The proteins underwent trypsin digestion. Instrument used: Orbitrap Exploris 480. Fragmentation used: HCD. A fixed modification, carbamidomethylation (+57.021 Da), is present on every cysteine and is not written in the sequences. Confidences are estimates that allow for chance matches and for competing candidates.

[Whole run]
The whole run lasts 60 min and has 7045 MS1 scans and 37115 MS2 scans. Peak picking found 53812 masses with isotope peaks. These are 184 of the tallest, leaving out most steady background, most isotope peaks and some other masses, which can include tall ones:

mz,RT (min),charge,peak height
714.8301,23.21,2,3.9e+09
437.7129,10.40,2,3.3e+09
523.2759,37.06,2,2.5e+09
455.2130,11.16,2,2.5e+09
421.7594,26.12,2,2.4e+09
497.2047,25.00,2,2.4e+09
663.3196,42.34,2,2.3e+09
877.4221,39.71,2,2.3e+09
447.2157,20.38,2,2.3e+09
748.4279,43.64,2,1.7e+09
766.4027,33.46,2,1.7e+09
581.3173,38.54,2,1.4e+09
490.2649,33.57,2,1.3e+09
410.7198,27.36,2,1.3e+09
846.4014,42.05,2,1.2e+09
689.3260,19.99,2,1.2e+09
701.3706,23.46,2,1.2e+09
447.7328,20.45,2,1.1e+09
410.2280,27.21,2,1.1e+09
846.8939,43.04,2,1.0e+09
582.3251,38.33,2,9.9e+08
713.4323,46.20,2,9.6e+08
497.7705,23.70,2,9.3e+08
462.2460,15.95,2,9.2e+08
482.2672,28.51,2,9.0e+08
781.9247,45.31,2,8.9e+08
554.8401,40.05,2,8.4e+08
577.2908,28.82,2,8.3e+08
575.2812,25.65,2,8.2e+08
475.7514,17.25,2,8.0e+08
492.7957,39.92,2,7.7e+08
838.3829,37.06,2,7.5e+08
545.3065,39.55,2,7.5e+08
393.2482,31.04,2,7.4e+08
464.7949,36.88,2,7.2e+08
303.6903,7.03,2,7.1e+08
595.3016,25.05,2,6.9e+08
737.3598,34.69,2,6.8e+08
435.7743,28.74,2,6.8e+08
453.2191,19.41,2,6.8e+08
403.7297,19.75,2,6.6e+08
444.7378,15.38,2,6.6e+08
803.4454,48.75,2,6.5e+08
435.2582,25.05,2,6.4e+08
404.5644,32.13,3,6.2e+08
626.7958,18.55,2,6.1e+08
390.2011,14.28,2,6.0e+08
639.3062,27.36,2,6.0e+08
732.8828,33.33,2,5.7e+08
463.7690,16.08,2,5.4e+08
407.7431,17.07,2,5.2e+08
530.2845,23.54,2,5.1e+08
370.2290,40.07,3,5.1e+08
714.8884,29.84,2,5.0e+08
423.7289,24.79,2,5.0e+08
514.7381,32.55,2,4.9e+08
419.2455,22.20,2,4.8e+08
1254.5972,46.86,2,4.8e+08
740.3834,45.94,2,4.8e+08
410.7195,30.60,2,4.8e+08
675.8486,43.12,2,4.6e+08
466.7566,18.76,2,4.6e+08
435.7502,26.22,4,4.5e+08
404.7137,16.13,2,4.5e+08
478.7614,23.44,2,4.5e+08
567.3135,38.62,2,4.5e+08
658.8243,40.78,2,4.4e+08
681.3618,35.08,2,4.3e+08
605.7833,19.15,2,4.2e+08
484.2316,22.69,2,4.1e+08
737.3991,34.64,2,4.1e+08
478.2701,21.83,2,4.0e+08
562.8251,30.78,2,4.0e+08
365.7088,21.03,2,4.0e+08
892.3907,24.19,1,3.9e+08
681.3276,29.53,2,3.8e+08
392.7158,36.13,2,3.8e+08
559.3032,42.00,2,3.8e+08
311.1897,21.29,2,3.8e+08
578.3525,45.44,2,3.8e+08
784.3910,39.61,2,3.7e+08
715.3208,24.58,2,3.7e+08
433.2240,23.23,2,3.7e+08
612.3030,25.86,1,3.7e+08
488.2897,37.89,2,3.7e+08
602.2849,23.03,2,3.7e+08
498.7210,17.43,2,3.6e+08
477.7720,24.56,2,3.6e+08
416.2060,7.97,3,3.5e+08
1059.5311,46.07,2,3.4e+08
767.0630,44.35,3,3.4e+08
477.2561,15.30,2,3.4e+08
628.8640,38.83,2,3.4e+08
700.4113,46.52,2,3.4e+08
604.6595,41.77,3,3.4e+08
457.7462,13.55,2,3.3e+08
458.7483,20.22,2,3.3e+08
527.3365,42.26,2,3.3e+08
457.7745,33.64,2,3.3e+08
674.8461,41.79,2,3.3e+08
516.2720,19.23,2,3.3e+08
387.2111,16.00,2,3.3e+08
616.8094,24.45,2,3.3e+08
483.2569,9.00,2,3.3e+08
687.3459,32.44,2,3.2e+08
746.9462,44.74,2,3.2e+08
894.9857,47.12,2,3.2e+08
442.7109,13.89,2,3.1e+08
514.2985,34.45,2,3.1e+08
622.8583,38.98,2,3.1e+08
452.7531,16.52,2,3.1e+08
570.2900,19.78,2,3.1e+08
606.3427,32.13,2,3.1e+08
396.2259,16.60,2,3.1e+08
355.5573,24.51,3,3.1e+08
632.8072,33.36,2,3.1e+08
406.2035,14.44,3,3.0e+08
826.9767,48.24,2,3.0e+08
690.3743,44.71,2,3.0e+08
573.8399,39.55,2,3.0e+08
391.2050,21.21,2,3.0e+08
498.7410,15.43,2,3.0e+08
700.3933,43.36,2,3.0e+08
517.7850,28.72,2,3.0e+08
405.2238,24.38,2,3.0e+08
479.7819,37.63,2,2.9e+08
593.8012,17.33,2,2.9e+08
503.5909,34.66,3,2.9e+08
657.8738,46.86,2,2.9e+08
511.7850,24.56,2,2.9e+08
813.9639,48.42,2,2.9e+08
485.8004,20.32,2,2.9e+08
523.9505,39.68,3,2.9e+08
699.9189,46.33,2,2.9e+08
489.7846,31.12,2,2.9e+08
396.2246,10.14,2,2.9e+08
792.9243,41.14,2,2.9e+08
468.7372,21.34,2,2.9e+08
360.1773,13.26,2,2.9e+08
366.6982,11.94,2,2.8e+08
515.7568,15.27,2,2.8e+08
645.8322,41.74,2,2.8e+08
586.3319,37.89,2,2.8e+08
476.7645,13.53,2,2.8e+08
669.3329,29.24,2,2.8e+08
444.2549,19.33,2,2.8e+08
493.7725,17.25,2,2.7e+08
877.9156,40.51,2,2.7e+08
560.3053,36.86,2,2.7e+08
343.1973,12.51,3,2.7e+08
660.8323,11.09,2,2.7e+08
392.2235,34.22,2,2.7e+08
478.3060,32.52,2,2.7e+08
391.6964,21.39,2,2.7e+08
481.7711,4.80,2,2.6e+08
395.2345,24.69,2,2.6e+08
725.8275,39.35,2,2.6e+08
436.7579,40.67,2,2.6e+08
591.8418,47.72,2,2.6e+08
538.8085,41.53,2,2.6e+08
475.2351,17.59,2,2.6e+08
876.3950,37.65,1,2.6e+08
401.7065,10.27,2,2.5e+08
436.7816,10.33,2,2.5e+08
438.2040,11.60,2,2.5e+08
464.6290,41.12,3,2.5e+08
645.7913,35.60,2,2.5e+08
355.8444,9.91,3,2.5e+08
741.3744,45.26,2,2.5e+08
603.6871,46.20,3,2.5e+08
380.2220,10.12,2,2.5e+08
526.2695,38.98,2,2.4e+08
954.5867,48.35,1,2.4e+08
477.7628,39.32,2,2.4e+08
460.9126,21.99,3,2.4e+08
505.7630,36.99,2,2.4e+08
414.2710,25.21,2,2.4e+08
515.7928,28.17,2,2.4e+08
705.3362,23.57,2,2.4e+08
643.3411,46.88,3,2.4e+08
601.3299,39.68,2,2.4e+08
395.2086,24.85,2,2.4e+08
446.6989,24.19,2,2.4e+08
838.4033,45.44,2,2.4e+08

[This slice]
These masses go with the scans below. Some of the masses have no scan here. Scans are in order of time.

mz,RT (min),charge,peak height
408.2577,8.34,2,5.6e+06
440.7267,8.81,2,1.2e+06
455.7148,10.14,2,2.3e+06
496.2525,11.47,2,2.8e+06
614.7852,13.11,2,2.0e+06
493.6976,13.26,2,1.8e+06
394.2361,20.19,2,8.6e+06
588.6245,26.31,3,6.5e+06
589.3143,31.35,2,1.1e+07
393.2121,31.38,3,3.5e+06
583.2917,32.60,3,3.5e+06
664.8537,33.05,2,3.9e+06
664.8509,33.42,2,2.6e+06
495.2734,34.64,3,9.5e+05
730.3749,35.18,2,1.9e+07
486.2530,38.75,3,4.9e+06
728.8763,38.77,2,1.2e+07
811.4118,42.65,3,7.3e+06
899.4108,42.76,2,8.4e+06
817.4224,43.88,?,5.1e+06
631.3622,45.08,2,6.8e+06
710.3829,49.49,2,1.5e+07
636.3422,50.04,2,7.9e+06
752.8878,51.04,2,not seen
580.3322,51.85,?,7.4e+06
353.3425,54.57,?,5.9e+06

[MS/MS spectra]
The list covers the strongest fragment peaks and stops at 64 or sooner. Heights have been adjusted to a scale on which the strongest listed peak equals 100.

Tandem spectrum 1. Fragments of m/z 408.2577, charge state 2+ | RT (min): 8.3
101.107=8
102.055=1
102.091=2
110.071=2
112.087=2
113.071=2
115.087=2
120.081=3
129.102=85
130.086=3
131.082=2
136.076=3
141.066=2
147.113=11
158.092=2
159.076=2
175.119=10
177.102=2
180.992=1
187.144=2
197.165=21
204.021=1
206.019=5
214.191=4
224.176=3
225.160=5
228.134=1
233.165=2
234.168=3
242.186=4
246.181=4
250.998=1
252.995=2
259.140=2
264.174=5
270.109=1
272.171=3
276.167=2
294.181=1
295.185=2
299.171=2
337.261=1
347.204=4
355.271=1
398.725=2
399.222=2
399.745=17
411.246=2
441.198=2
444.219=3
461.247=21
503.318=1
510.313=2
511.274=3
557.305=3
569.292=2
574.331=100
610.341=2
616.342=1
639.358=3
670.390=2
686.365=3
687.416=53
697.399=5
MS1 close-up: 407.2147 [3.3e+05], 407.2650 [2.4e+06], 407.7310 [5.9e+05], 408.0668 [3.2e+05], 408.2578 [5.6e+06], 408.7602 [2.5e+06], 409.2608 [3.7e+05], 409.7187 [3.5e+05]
Labelled peaks: a1 (101.11), R-NH3 immonium (112.09), y1-NH3 (158.09), y1 (175.12), a2 (214.19), b2-H2O (224.18), b2-NH3 (225.16), internal LN (228.13), b2 (242.19), y2-NH3 (259.14), y2 (276.17), internal LNA (299.17), b3-H2O (337.26), y3 (347.20), b3 (355.27), prec-NH3 2+ (399.75), y4-NH3 (444.22), y4 (461.25), y5-NH3 (557.31), y5 (574.33), y6-NH3 (670.39), y6 (687.42)
Possible sequences: {"KILNATR": "98%"}

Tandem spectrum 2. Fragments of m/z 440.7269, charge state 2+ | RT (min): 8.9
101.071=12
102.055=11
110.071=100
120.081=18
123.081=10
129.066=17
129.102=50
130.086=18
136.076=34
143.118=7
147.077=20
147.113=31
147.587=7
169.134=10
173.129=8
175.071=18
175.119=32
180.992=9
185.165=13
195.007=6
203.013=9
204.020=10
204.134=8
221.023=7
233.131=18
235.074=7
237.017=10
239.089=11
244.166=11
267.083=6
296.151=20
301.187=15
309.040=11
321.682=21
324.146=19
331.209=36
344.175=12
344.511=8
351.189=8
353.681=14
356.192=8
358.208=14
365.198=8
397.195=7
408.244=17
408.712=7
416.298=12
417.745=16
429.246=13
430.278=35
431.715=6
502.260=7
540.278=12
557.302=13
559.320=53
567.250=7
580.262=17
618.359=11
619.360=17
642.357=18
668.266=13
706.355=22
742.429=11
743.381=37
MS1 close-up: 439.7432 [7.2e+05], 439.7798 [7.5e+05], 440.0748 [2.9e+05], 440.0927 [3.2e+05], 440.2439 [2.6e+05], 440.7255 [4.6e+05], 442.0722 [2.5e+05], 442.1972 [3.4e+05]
Labelled peaks: Q immonium (101.07), H immonium (110.07), y1-H2O (129.10), y1-NH3 (130.09), y1 (147.11), y2 (204.13), a2 (296.15), y3 (301.19), b2 (324.15), y4 (358.21), y5 (429.25), prec-H2O 2+ (431.72), y6-NH3 (540.28), y6 (557.30), b5 (580.26), y7 (743.38)
Possible sequences: {"HWQAGPGK": "99%"}

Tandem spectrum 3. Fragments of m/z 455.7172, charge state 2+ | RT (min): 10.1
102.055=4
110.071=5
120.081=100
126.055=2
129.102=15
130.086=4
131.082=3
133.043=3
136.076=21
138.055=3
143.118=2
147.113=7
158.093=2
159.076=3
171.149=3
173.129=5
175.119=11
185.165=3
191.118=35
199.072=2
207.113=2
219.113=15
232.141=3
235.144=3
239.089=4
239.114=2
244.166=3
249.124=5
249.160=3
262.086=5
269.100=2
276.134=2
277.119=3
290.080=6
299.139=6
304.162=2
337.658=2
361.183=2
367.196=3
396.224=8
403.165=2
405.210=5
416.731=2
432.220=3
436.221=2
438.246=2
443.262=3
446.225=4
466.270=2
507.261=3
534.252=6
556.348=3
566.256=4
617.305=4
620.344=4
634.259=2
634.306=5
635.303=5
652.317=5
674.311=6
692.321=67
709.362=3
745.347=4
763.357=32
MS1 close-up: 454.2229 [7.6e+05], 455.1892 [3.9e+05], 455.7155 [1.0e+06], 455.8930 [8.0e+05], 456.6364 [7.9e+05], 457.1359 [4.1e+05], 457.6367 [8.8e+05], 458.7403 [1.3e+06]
Labelled peaks: E immonium (102.06), F immonium (120.08), internal GT-CO (131.08), y1-NH3 (158.09), internal GT (159.08), y1 (175.12), a2 (191.12), b2 (219.11), b3 (276.13), y2 (304.16), y6-H2O 2+ (337.66), y3 (405.21), y4 (534.25), y5 (635.30), y6-H2O (674.31), y6 (692.32), y7-H2O (745.35), y7 (763.36)
Possible sequences: {"FAGTETER": "99%"}

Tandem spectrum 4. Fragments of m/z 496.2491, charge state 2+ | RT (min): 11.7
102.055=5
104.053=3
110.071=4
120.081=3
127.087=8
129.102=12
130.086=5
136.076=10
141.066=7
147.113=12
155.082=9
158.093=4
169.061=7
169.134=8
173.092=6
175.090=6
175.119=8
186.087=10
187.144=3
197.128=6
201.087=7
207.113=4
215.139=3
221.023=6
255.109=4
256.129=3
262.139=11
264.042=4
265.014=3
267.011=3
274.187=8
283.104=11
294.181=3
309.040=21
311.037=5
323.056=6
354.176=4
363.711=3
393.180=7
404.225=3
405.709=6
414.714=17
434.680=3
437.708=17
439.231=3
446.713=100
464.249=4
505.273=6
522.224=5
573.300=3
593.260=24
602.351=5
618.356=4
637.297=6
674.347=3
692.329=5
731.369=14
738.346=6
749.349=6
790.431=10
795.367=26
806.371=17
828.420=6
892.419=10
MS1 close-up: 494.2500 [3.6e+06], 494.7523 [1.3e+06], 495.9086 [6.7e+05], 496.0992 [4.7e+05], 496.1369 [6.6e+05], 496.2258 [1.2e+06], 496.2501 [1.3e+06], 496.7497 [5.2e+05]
Labelled peaks: E immonium (102.06), M immonium (104.05), y1-NH3 (158.09), a2 (169.13), y1 (175.12), b2 (197.13), internal PGT (256.13), y2 (274.19), y8-CH4SO 2+ (414.71), y8-H2O 2+ (437.71), y8 2+ (446.71), prec-CH4SO 2+ (464.25), y5-CH4SO (573.30), y5 (637.30), y6-CH4SO (674.35), y7-CH4SO (731.37), y6 (738.35), y7 (795.37), y8-CH4SO (828.42), y8 (892.42)
Possible sequences: {"VPGTSM[Oxidation]EVR": "99%"}
Probably co-isolated: ANGGVAEMDK, 2+, precursor 496.23. Ions: y1 (147.11), b2 (186.09), y2 (262.14), y3 (393.18), y4 (522.22), y5 (593.26), y6 (692.33), y7 (749.35), y8 (806.37)

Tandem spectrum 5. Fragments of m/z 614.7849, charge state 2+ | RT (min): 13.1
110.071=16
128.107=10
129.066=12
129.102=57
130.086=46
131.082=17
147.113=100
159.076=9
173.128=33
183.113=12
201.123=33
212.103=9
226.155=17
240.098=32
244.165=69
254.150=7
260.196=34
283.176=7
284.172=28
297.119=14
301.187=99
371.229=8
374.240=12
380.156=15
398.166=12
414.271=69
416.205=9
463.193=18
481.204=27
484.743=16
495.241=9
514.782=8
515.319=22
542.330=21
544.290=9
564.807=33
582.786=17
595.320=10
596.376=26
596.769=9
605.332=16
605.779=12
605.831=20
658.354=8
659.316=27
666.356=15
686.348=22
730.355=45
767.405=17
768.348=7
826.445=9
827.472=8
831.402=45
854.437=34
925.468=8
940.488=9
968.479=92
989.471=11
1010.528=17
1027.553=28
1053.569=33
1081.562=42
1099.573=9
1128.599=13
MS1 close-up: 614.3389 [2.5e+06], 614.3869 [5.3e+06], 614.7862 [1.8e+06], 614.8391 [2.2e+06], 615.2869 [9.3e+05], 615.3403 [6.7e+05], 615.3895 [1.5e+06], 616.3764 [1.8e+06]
Labelled peaks: H immonium (110.07), y1-H2O (129.10), y1-NH3 (130.09), y1 (147.11), a2 (212.10), b2 (240.10), y2 (284.17), b3 (297.12), b4-H2O (380.16), b4 (398.17), y7 2+ (416.21), b5-H2O (481.20), y9 2+ (495.24), y4 (544.29), prec-CH4SO 2+ (582.79), y5-CH4SO (595.32), prec-H2O 2+ (605.78), y5 (659.32), y6-CH4SO (666.36), y6 (730.36), y7-CH4SO (767.41), y7 (831.40), y9-CH4SO (925.47), y9 (989.47)
Possible sequences: {"[Gln->pyro-Glu]-QQGTTADM[Oxidation]IHK": "99%"}

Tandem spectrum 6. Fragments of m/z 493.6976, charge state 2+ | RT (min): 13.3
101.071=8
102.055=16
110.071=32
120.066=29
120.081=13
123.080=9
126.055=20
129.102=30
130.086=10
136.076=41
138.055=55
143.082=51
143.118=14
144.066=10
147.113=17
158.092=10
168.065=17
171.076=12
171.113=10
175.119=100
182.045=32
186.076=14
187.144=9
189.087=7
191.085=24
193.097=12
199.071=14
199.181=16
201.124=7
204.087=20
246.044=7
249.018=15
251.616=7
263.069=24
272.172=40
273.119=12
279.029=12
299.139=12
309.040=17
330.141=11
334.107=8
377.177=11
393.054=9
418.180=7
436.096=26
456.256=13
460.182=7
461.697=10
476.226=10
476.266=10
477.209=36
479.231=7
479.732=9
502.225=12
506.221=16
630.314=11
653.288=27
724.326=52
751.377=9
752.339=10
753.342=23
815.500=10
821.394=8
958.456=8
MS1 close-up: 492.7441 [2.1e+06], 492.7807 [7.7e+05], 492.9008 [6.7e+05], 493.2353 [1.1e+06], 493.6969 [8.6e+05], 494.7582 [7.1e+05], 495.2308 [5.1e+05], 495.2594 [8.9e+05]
Labelled peaks: E immonium (102.06), F immonium (120.08), y1-NH3 (158.09), y1 (175.12), b2-CH4SO (199.07), b2 (263.07), y2-NH3 (273.12), b3 (334.11), y3 (377.18), prec-CH4SO 2+ (461.70), y4 (506.22), y5 (653.29), y6 (724.33)
Possible sequences: {"DM[Oxidation]AFESDR": "99%"}

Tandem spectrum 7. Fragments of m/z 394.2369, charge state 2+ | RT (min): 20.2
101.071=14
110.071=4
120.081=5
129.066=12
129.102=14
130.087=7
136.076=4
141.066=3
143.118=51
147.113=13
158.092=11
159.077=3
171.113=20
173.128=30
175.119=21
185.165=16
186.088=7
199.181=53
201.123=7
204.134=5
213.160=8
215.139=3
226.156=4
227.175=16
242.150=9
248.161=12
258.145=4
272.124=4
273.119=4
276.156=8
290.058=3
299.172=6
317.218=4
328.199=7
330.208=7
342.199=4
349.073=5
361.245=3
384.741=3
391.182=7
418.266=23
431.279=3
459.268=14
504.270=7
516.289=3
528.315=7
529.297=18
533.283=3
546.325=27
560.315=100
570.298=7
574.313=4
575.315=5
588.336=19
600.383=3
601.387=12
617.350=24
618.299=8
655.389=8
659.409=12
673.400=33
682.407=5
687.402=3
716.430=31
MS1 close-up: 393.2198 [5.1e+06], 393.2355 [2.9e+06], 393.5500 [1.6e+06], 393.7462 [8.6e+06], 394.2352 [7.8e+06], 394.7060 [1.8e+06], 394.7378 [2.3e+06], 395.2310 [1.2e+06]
Labelled peaks: a2 (101.07), b2 (129.07), y1-H2O (129.10), y1-NH3 (130.09), y1 (147.11), y4-NH3 2+ (201.12), b3 (242.15), y2 (248.16), internal GLQ (299.17), y6 2+ (330.21), y3 (361.25), y4 (418.27), y5-H2O (528.32), y5-NH3 (529.30), y5 (546.33), y6 (659.41), y7 (716.43)
Possible sequences: {"AGLQGLTK": "99%"}

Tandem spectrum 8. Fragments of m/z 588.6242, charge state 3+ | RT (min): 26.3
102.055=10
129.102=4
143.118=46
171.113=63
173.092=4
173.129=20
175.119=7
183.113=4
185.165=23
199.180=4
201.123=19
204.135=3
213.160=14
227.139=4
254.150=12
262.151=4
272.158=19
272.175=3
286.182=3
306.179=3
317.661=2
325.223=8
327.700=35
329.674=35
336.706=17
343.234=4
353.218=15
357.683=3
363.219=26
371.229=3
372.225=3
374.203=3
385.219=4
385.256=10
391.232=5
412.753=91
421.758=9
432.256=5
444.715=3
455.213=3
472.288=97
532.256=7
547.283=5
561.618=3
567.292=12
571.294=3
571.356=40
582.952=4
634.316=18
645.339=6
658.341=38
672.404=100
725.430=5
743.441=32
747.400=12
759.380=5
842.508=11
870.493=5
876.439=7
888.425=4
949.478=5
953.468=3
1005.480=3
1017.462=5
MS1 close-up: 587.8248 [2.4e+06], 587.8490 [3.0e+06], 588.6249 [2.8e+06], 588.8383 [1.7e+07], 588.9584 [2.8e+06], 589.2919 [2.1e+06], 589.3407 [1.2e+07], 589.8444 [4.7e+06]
Labelled peaks: E immonium (102.06), y1 (175.12), y5 2+ (317.66), y6 2+ (374.20), b3 (385.22), y3 (432.26), b7 2+ (444.72), b4 (532.26), y4 (547.28), prec-CH4SO 3+ (567.29), prec-NH3 3+ (582.95), y5 (634.32), b5 (645.34), y6 (747.40), b6 (759.38), y7 (876.44), b7 (888.43), b8-CH4SO (953.47), y8 (1005.48), b8 (1017.46)
Possible sequences: {"RLDM[Oxidation]LNEELSDKER": "90%"}

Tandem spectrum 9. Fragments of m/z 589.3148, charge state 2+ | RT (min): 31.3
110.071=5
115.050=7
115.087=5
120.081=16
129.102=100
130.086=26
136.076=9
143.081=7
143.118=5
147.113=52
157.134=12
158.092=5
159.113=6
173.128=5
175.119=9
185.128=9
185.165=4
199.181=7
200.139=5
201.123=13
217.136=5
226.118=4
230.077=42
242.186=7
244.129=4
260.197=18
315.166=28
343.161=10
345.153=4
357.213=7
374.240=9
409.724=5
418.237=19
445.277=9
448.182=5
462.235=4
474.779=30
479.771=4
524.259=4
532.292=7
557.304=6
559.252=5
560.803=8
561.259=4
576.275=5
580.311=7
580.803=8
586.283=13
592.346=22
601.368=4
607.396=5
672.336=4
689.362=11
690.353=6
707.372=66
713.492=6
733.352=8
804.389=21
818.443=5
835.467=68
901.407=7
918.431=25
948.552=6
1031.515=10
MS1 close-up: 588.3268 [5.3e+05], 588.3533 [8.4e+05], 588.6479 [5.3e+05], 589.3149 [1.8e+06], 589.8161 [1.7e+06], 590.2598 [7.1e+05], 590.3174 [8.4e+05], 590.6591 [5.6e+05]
Labelled peaks: b2 (115.05), F immonium (120.08), y1-H2O (129.10), y1-NH3 (130.09), y1 (147.11), b3 (230.08), y2-H2O (242.19), internal KD (244.13), y2 (260.20), a4 (315.17), b4 (343.16), y3-NH3 (357.21), y3 (374.24), y7-NH3 2+ (409.72), y7 2+ (418.24), y4 (445.28), internal DFAN (448.18), internal KDFA (462.24), y8 2+ (474.78), y9 2+ (532.29), y10 2+ (560.80), prec-H2O 2+ (580.31), prec-NH3 2+ (580.80), b6 (586.28), y5 (592.35), y6-H2O (689.36), y6 (707.37), b7 (733.35), b8 (804.39), y7-NH3 (818.44), y7 (835.47), b9-NH3 (901.41), b9 (918.43), y8 (948.55), b10 (1031.52)
Possible sequences: {"GGDIKDFANLK": "99%"}

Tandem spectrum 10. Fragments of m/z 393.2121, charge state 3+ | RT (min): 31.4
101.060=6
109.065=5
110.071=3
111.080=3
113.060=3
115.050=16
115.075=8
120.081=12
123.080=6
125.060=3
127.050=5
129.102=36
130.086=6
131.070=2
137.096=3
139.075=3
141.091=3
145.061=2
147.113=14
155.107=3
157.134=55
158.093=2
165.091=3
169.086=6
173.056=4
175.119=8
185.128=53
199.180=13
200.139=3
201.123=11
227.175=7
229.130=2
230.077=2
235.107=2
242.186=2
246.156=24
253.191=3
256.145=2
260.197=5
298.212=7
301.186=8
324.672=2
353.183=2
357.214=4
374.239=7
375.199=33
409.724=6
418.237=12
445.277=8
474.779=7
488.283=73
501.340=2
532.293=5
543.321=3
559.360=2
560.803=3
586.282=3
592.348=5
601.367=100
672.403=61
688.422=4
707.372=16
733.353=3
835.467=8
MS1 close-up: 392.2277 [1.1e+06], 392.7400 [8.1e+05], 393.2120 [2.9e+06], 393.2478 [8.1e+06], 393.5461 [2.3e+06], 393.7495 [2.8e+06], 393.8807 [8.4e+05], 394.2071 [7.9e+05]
The same neutral mass as scan 9, in a different charge state and at about the same time. Recurring here: that scan's y4, y5, y6, y7, y7 2+, y8 2+, y9 2+ and y10 2+.
Labelled peaks: b2 (115.05), F immonium (120.08), y1-H2O (129.10), y1-NH3 (130.09), y1 (147.11), b3 (230.08), y2-H2O (242.19), y2 (260.20), y3-NH3 (357.21), y3 (374.24), y7-NH3 2+ (409.72), y7 2+ (418.24), y4 (445.28), y8 2+ (474.78), y9 2+ (532.29), y10 2+ (560.80), b6 (586.28), y5 (592.35), y6 (707.37), b7 (733.35), y7 (835.47)
Possible sequences: {"GGDIKDFANLK": "99%"}

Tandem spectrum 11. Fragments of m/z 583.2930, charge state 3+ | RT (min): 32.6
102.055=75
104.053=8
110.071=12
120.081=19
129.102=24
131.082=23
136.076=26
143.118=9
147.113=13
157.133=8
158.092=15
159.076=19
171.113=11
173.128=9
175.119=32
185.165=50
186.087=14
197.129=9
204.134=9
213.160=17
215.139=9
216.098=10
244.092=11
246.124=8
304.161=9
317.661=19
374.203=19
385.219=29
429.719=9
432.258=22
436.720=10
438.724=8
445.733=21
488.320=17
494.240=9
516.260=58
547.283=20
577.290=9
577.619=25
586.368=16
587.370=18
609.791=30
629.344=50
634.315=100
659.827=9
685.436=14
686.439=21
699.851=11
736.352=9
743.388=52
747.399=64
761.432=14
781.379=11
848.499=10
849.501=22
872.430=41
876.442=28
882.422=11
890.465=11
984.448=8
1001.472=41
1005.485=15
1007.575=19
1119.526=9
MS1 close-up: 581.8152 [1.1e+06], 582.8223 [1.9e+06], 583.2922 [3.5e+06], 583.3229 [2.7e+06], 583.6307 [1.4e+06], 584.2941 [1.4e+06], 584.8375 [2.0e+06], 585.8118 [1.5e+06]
Relative to scan 8, this peptide measures about 15.99 Da lighter. The peaks in common include that scan's y3, y4, y5, y5 2+, y6, y6 2+, y7 and y8. Moved by the same mass, divided by the ion's charge: that scan's b4 to 516.26, b5 to 629.34, b6 to 743.39, b7 to 872.43, b7 2+ to 436.72.
Labelled peaks: E immonium (102.06), M immonium (104.05), y1-NH3 (158.09), y1 (175.12), internal NE (244.09), y2 (304.16), y5 2+ (317.66), y6 2+ (374.20), b3 (385.22), y7-H2O 2+ (429.72), y3 (432.26), b7 2+ (436.72), y7 2+ (438.72), y8-H2O 2+ (494.24), b4 (516.26), y4 (547.28), prec-H2O 3+ (577.29), prec-NH3 3+ (577.62), b5 (629.34), y5 (634.32), b6 (743.39), y6 (747.40), b7 (872.43), y7 (876.44), b8-NH3 (984.45), b8 (1001.47), y8 (1005.49), y9 (1119.53)
Possible sequences: {"RLDMLNEELSDKER": "99%"}
Probably co-isolated: SAGTYVQIVAR, 2+, precursor 582.82. Ions: b2 (159.08), b3 (216.10), y5 (586.37), y6 (685.44), y7 (848.50)

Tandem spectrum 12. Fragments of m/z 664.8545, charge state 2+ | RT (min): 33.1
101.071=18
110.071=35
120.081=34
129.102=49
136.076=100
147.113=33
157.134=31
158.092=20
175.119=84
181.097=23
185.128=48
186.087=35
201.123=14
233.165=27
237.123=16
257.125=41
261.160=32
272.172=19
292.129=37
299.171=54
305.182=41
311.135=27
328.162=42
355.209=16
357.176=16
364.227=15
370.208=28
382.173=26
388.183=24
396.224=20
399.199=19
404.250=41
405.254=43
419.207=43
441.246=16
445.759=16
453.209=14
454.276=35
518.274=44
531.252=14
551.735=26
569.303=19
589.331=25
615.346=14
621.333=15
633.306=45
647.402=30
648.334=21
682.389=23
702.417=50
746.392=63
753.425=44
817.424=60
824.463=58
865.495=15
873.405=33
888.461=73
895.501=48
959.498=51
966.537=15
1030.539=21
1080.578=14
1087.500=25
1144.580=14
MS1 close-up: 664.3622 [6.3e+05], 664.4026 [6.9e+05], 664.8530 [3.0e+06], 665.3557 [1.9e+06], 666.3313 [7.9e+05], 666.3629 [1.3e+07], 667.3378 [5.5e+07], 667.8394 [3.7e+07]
Labelled peaks: a2 (157.13), y1-NH3 (158.09), y1 (175.12), b2 (185.13), internal ANA (257.13), b3 (299.17), internal ANAA (328.16), b4 (370.21), b5 (441.25), y7 (817.42), y8 (888.46), y9 (959.50), y10 (1030.54), y11 (1144.58)
Possible sequences: {"IANAAASLDVPMR": "99%"}

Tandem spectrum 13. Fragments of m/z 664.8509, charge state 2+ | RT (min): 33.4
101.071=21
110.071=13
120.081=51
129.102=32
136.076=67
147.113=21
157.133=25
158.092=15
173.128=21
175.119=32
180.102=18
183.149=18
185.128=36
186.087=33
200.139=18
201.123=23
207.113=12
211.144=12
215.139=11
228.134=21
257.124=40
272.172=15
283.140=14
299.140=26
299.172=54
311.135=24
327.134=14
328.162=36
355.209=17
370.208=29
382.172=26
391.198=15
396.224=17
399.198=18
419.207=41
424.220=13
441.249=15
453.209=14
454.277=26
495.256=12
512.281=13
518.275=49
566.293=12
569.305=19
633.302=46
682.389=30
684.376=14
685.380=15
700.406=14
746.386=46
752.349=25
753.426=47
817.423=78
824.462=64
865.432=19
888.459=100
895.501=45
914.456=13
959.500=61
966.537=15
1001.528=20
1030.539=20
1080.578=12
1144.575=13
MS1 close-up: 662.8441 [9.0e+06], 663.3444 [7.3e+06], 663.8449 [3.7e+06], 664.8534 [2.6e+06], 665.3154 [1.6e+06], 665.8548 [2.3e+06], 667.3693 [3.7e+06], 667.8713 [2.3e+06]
The same precursor as scan 12 and at about the same time. The peaks in common include scan 12's b4, b5, y1, y7, y8, y9, y10 and y11.
Labelled peaks: a2 (157.13), y1-NH3 (158.09), y1 (175.12), b2 (185.13), internal ANA (257.12), b3 (299.17), internal ANAA (328.16), b4 (370.21), b5-NH3 (424.22), b5 (441.25), b6-NH3 (495.26), b6 (512.28), y7 (817.42), y8 (888.46), y9 (959.50), y10 (1030.54), y11 (1144.58)
Possible sequences: {"IANAAASLDVPMR": "99%"}

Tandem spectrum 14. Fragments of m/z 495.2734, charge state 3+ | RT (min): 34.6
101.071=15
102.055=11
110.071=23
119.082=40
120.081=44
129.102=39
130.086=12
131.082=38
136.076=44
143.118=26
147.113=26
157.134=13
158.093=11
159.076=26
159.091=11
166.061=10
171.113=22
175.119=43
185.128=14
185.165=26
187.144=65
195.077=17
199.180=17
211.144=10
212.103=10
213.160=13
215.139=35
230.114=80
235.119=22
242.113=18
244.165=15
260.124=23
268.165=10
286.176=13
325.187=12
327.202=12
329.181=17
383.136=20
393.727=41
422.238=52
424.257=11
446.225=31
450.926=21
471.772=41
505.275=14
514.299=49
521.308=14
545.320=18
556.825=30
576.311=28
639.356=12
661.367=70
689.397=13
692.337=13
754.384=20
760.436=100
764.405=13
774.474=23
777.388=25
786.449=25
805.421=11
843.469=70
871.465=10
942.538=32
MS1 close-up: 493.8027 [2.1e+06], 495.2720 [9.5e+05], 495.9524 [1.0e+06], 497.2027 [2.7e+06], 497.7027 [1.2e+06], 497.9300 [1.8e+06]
Labelled peaks: no ion series assigned
Possible sequences: no peptide assigned

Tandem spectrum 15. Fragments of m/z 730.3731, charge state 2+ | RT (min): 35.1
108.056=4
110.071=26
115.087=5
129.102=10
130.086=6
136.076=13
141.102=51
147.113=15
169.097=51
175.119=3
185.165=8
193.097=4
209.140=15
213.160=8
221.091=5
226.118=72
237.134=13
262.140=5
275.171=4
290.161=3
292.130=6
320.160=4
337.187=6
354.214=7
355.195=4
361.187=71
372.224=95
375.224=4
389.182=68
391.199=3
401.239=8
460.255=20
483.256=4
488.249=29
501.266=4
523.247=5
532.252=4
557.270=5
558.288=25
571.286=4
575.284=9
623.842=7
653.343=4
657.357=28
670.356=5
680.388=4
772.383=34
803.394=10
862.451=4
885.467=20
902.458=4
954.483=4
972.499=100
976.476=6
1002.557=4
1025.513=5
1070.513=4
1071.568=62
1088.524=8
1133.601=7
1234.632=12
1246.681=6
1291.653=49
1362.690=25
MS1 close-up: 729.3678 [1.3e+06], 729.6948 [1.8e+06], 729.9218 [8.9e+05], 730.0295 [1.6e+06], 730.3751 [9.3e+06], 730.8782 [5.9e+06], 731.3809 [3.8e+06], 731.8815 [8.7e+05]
Labelled peaks: y1-H2O (129.10), y1-NH3 (130.09), Y immonium (136.08), a2 (141.10), y1 (147.11), b2 (169.10), internal GY-CO (193.10), internal GY (221.09), b3 (226.12), y2 (275.17), internal AGY (292.13), internal GYV (320.16), y3-H2O (354.21), y3-NH3 (355.20), a4 (361.19), y3 (372.22), b4 (389.18), internal AGYV (391.20), a5 (460.26), y4-H2O (483.26), b5 (488.25), y4 (501.27), b6-H2O (557.27), y5 (558.29), b6 (575.28), y6 (657.36), b7-H2O (670.36), y7 (772.38), b8 (803.39), y8 (885.47), b9 (902.46), y9-H2O (954.48), y9 (972.50), b11-H2O (1070.51), y10 (1071.57), b11 (1088.52), y11 (1234.63), y12 (1291.65), y13 (1362.69)
Possible sequences: {"PAGYVSIDVGEPQK": "99%"}

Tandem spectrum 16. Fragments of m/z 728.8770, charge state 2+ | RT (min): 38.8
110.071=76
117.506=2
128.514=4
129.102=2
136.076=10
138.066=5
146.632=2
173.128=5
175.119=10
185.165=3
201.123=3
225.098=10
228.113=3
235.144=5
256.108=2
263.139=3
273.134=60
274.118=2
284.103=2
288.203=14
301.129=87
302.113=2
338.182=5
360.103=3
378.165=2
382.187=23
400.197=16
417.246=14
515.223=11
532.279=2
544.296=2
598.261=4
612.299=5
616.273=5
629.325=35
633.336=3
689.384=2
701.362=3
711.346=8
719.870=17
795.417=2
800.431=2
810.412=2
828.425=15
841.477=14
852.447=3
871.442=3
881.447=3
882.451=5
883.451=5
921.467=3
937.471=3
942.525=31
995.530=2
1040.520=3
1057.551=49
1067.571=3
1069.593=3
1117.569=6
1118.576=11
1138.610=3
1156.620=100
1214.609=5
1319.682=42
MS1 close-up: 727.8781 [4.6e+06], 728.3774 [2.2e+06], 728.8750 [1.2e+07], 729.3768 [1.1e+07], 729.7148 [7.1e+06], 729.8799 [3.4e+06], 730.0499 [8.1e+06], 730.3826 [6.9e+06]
Labelled peaks: H immonium (110.07), Y immonium (136.08), y1 (175.12), internal YV-CO (235.14), internal YV (263.14), a2 (273.13), y2 (288.20), b2 (301.13), internal YVD (378.17), b3-H2O (382.19), b3 (400.20), y3 (417.25), b4 (515.22), b5-H2O (598.26), y5-NH3 (612.30), b5 (616.27), y5 (629.33), b6-H2O (711.35), prec-H2O 2+ (719.87), a7 (800.43), b7-H2O (810.41), b7 (828.43), y7 (841.48), y8 (942.53), y9 (1057.55), y10-H2O (1138.61), y10 (1156.62), y11 (1319.68)
Possible sequences: {"HYVDTLVPDELR": "99%"}

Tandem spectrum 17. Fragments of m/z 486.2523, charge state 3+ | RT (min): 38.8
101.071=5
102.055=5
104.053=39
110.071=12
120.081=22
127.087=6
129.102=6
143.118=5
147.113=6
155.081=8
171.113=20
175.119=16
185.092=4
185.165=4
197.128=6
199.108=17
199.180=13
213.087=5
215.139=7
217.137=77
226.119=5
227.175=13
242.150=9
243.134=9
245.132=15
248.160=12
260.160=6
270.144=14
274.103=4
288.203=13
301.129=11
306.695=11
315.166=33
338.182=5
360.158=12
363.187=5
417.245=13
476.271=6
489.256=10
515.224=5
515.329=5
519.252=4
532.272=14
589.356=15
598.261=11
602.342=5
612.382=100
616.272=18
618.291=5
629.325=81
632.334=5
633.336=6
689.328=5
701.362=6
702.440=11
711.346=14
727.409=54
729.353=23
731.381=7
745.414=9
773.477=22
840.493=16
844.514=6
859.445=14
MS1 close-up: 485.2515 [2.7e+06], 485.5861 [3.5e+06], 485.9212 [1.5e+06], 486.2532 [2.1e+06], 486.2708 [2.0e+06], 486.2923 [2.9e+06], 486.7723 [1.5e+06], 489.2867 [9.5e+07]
Same neutral mass as scan 16, at another charge and at about the same time. Shared peaks include scan 16's b2, b4, b5, y1, y2, y3 and y5.
Labelled peaks: E immonium (102.06), H immonium (110.07), y1 (175.12), y2 (288.20), b2 (301.13), y5 2+ (315.17), y3 (417.25), b4 (515.22), y4 (532.27), b5-H2O (598.26), b5 (616.27), y5 (629.33), a6 (701.36), b6-H2O (711.35), b6 (729.35)
Possible sequences: {"HYVDTLVPDELR": "99%"}
Probably co-isolated: MLDPNLLR, 2+, precursor 486.27. Ions: b2 (245.13), b3 (360.16), y4 (515.33), y5 (612.38), y6 (727.41), y7 (840.49)

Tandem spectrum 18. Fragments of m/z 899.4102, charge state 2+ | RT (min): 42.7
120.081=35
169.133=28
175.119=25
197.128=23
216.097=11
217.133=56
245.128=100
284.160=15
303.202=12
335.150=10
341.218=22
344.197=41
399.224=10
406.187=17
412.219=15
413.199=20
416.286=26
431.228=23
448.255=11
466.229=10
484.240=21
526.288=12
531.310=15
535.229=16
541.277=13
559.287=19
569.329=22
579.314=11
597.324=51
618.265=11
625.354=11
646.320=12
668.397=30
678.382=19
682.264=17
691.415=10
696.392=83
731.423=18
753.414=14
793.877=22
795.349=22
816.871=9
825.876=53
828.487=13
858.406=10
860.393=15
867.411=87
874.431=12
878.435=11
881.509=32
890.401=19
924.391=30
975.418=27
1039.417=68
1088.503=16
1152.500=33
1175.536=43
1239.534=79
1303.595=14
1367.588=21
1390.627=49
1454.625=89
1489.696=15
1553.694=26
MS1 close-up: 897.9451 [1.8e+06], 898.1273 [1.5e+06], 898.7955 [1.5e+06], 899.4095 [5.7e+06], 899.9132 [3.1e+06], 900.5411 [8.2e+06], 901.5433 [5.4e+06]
Labelled peaks: F immonium (120.08), internal PV-CO (169.13), y1 (175.12), internal PV (197.13), internal SQ (216.10), a2 (217.13), b2 (245.13), internal PVS (284.16), y2 (335.15), b3 (344.20), y3 (406.19), internal PVSQ (412.22), b4 (431.23), y4 (535.23), b5-H2O (541.28), b5 (559.29), y5-CH4SO (618.27), b6 (646.32), y5 (682.26), y14-CH4SO 2+ (793.88), y6 (795.35), y14-H2O 2+ (816.87), y14 2+ (825.88), y7-CH4SO (860.39), prec-CH4SO 2+ (867.41), b8 (874.43), prec-H2O 2+ (890.40), y7 (924.39), y8-CH4SO (975.42), y8 (1039.42), y9-CH4SO (1088.50), y9 (1152.50), y10-CH4SO (1175.54), y10 (1239.53), y11-CH4SO (1303.60), y11 (1367.59), y12-CH4SO (1390.63), y12 (1454.63), y13-CH4SO (1489.70), y13 (1553.69)
Possible sequences: {"FPVSQSIDELM[Oxidation]EACR": "99%"}

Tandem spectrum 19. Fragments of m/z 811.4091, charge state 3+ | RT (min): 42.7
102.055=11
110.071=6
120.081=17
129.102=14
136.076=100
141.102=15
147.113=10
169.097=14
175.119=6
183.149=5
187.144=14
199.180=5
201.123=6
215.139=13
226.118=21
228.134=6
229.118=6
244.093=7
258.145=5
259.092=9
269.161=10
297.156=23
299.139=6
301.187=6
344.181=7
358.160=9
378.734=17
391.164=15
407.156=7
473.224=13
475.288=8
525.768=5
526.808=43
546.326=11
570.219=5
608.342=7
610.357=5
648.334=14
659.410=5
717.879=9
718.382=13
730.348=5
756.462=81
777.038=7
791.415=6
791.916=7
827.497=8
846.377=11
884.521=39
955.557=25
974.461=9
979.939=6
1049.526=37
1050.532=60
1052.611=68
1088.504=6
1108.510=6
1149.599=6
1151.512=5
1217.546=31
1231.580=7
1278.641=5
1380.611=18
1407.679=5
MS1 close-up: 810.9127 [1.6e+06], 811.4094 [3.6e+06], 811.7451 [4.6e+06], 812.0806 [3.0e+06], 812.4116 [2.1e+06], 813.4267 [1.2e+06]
Labelled peaks: E immonium (102.06), F immonium (120.08), y1-H2O (129.10), Y immonium (136.08), internal PA-CO (141.10), y1 (147.11), internal PA (169.10), internal PAG (226.12), internal GGE (244.09), b3-H2O (269.16), internal PAGA (297.16), y7 2+ (378.73), internal YGGE (407.16), y4 (475.29), y11 2+ (526.81), y5 (546.33), y12 2+ (608.34), internal PLASQI (610.36), b6 (648.33), y6 (659.41), y7 (756.46), y8 (827.50), y9 (884.52), y10 (955.56), b8 (974.46), y11 (1052.61), b10 (1088.50), b11 (1217.55), b12 (1380.61)
Possible sequences: {"SKADFVYYGGEYPAGAPLASQIK": "99%"}

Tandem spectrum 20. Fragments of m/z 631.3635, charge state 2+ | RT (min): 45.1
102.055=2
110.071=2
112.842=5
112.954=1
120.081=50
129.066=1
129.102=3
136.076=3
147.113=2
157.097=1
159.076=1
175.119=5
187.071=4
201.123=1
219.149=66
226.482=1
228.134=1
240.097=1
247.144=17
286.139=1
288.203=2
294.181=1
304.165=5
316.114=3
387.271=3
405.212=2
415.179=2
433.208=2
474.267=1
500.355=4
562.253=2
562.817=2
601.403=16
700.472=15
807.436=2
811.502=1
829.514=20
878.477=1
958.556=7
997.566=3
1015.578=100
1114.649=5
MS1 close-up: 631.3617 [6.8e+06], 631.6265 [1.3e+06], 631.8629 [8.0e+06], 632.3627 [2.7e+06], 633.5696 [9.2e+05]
Labelled peaks: E immonium (102.06), F immonium (120.08), internal VG-CO (129.10), internal VG (157.10), internal GE-CO (159.08), y1 (175.12), internal GE (187.07), internal VT (201.12), a2 (219.15), b2 (247.14), internal VGE (286.14), y2 (288.20), b3 (304.17), internal GEE (316.11), y3 (387.27), a4 (405.21), internal VGEE (415.18), b4 (433.21), y4 (500.36), b5 (562.25), y5 (601.40), y6 (700.47), y7-H2O (811.50), y7 (829.51), y8 (958.56), y9-H2O (997.57), y9 (1015.58), y10 (1114.65)
Possible sequences: {"FVGEEVTLVLR": "99%"}

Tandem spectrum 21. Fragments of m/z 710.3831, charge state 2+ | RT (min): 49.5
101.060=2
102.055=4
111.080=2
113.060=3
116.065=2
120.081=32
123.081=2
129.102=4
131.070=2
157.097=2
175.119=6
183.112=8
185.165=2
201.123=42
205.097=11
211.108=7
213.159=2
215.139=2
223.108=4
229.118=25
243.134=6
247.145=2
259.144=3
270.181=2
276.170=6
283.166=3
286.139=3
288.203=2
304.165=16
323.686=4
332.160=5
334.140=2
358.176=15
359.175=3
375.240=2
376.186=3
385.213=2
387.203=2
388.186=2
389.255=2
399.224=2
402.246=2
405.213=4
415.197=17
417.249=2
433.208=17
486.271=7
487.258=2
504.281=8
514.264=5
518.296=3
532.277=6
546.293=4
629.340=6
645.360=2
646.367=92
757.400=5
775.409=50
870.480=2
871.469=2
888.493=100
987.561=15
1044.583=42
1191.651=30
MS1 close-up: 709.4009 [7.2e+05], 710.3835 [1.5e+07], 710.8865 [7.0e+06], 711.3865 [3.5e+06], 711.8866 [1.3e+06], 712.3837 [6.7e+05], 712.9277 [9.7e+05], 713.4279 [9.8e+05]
Labelled peaks: a1 (102.06), F immonium (120.08), internal GV-CO (129.10), internal GV (157.10), y1 (175.12), internal VL-CO (185.17), a2 (201.12), internal FG (205.10), b2-H2O (211.11), internal VL (213.16), internal LE-CO (215.14), b2 (229.12), internal LE (243.13), internal VF (247.15), internal GVL (270.18), y2 (288.20), internal VFG (304.17), b3-H2O (358.18), b3 (376.19), internal GVLE (399.22), y3 (402.25), a4 (405.21), b4-H2O (415.20), internal FGVL (417.25), b4 (433.21), internal LEPF (487.26), a5 (504.28), b5-H2O (514.26), b5 (532.28), y5-NH3 (629.34), b6 (645.36), y5 (646.37), y6-H2O (757.40), y6 (775.41), y7-H2O (870.48), y7 (888.49), y8 (987.56), y9 (1044.58), y10 (1191.65)
Possible sequences: {"EVFGVLEPFNIR": "99%"}

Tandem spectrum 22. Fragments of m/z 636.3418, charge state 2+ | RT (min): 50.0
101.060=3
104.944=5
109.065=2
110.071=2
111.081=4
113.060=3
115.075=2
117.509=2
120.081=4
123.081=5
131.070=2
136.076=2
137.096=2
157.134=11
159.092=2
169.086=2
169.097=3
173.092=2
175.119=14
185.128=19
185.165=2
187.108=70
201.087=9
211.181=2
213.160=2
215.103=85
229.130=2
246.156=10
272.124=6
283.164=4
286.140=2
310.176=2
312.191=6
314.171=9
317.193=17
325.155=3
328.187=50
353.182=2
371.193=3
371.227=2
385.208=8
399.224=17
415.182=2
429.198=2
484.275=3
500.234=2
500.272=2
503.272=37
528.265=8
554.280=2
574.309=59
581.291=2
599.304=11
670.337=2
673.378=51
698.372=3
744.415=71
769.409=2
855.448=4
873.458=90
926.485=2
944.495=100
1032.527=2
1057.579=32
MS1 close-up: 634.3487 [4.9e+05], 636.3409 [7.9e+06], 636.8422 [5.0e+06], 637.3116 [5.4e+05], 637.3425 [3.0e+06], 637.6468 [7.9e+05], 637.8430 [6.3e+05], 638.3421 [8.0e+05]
Labelled peaks: internal LA-CO (157.13), W immonium (159.09), internal AE-CO (173.09), y1 (175.12), internal LA (185.13), internal VL-CO (185.17), a2 (187.11), internal AE (201.09), internal VL (213.16), b2 (215.10), y2-NH3 (229.13), y2 (246.16), internal AEA (272.12), b3-H2O (310.18), internal LAE (314.17), y3 (317.19), b3 (328.19), internal AEAV (371.19), a4 (371.23), internal LAEA (385.21), b4 (399.22), a5 (500.27), y4 (503.27), b5 (528.27), y5 (574.31), b6-H2O (581.29), b6 (599.30), y6 (673.38), b7 (698.37), y7 (744.42), b8 (769.41), y8-H2O (855.45), y8 (873.46), y9-H2O (926.49), y9 (944.50), y10 (1057.58)
Possible sequences: {"DVLAEAVAWAAR": "99%"}

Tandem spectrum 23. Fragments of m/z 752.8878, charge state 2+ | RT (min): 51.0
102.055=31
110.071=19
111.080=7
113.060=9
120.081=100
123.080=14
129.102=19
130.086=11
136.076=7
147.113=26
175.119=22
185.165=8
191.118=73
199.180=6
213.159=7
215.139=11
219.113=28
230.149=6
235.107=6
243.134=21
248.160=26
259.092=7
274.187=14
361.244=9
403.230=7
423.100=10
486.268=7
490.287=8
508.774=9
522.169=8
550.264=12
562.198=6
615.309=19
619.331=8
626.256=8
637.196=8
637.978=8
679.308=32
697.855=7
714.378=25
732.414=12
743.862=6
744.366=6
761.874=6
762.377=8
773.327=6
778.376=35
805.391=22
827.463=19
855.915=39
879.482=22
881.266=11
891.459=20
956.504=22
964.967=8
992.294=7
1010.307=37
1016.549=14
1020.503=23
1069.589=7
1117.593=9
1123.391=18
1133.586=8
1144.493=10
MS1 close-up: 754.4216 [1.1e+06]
Labelled peaks: a1 (102.06), y1 (175.12), b2 (259.09), y2 (274.19), y3 (403.23), y4-CH4SO (486.27), y4 (550.26), y5-CH4SO (615.31), y5 (679.31), y6-CH4SO (714.38), prec-NH3 2+ (744.37), y6 (778.38), y7-CH4SO (827.46), y7 (891.46), y8-CH4SO (956.50), y8 (1020.50), y9-CH4SO (1069.59), y9 (1133.59)
Possible sequences: {"EELLELVEM[Oxidation]EVR": "90%"}

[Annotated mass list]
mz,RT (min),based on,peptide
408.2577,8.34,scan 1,KILNATR
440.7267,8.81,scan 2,HWQAGPGK
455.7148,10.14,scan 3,FAGTETER
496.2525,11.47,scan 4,VPGTSM[Oxidation]EVR
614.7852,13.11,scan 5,[Gln->pyro-Glu]-QQGTTADM[Oxidation]IHK
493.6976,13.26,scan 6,DM[Oxidation]AFESDR
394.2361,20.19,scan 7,AGLQGLTK
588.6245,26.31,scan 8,RLDM[Oxidation]LNEELSDKER
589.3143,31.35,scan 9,GGDIKDFANLK
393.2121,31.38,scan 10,GGDIKDFANLK
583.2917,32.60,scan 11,RLDMLNEELSDKER
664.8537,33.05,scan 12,IANAAASLDVPMR
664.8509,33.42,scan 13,IANAAASLDVPMR
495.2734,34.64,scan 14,no label
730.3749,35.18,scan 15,PAGYVSIDVGEPQK
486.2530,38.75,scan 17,HYVDTLVPDELR
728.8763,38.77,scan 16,HYVDTLVPDELR
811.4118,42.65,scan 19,SKADFVYYGGEYPAGAPLASQIK
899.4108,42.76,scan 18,FPVSQSIDELM[Oxidation]EACR
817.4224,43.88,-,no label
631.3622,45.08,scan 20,FVGEEVTLVLR
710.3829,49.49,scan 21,EVFGVLEPFNIR
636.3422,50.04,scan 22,DVLAEAVAWAAR
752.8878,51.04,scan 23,EELLELVEM[Oxidation]EVR
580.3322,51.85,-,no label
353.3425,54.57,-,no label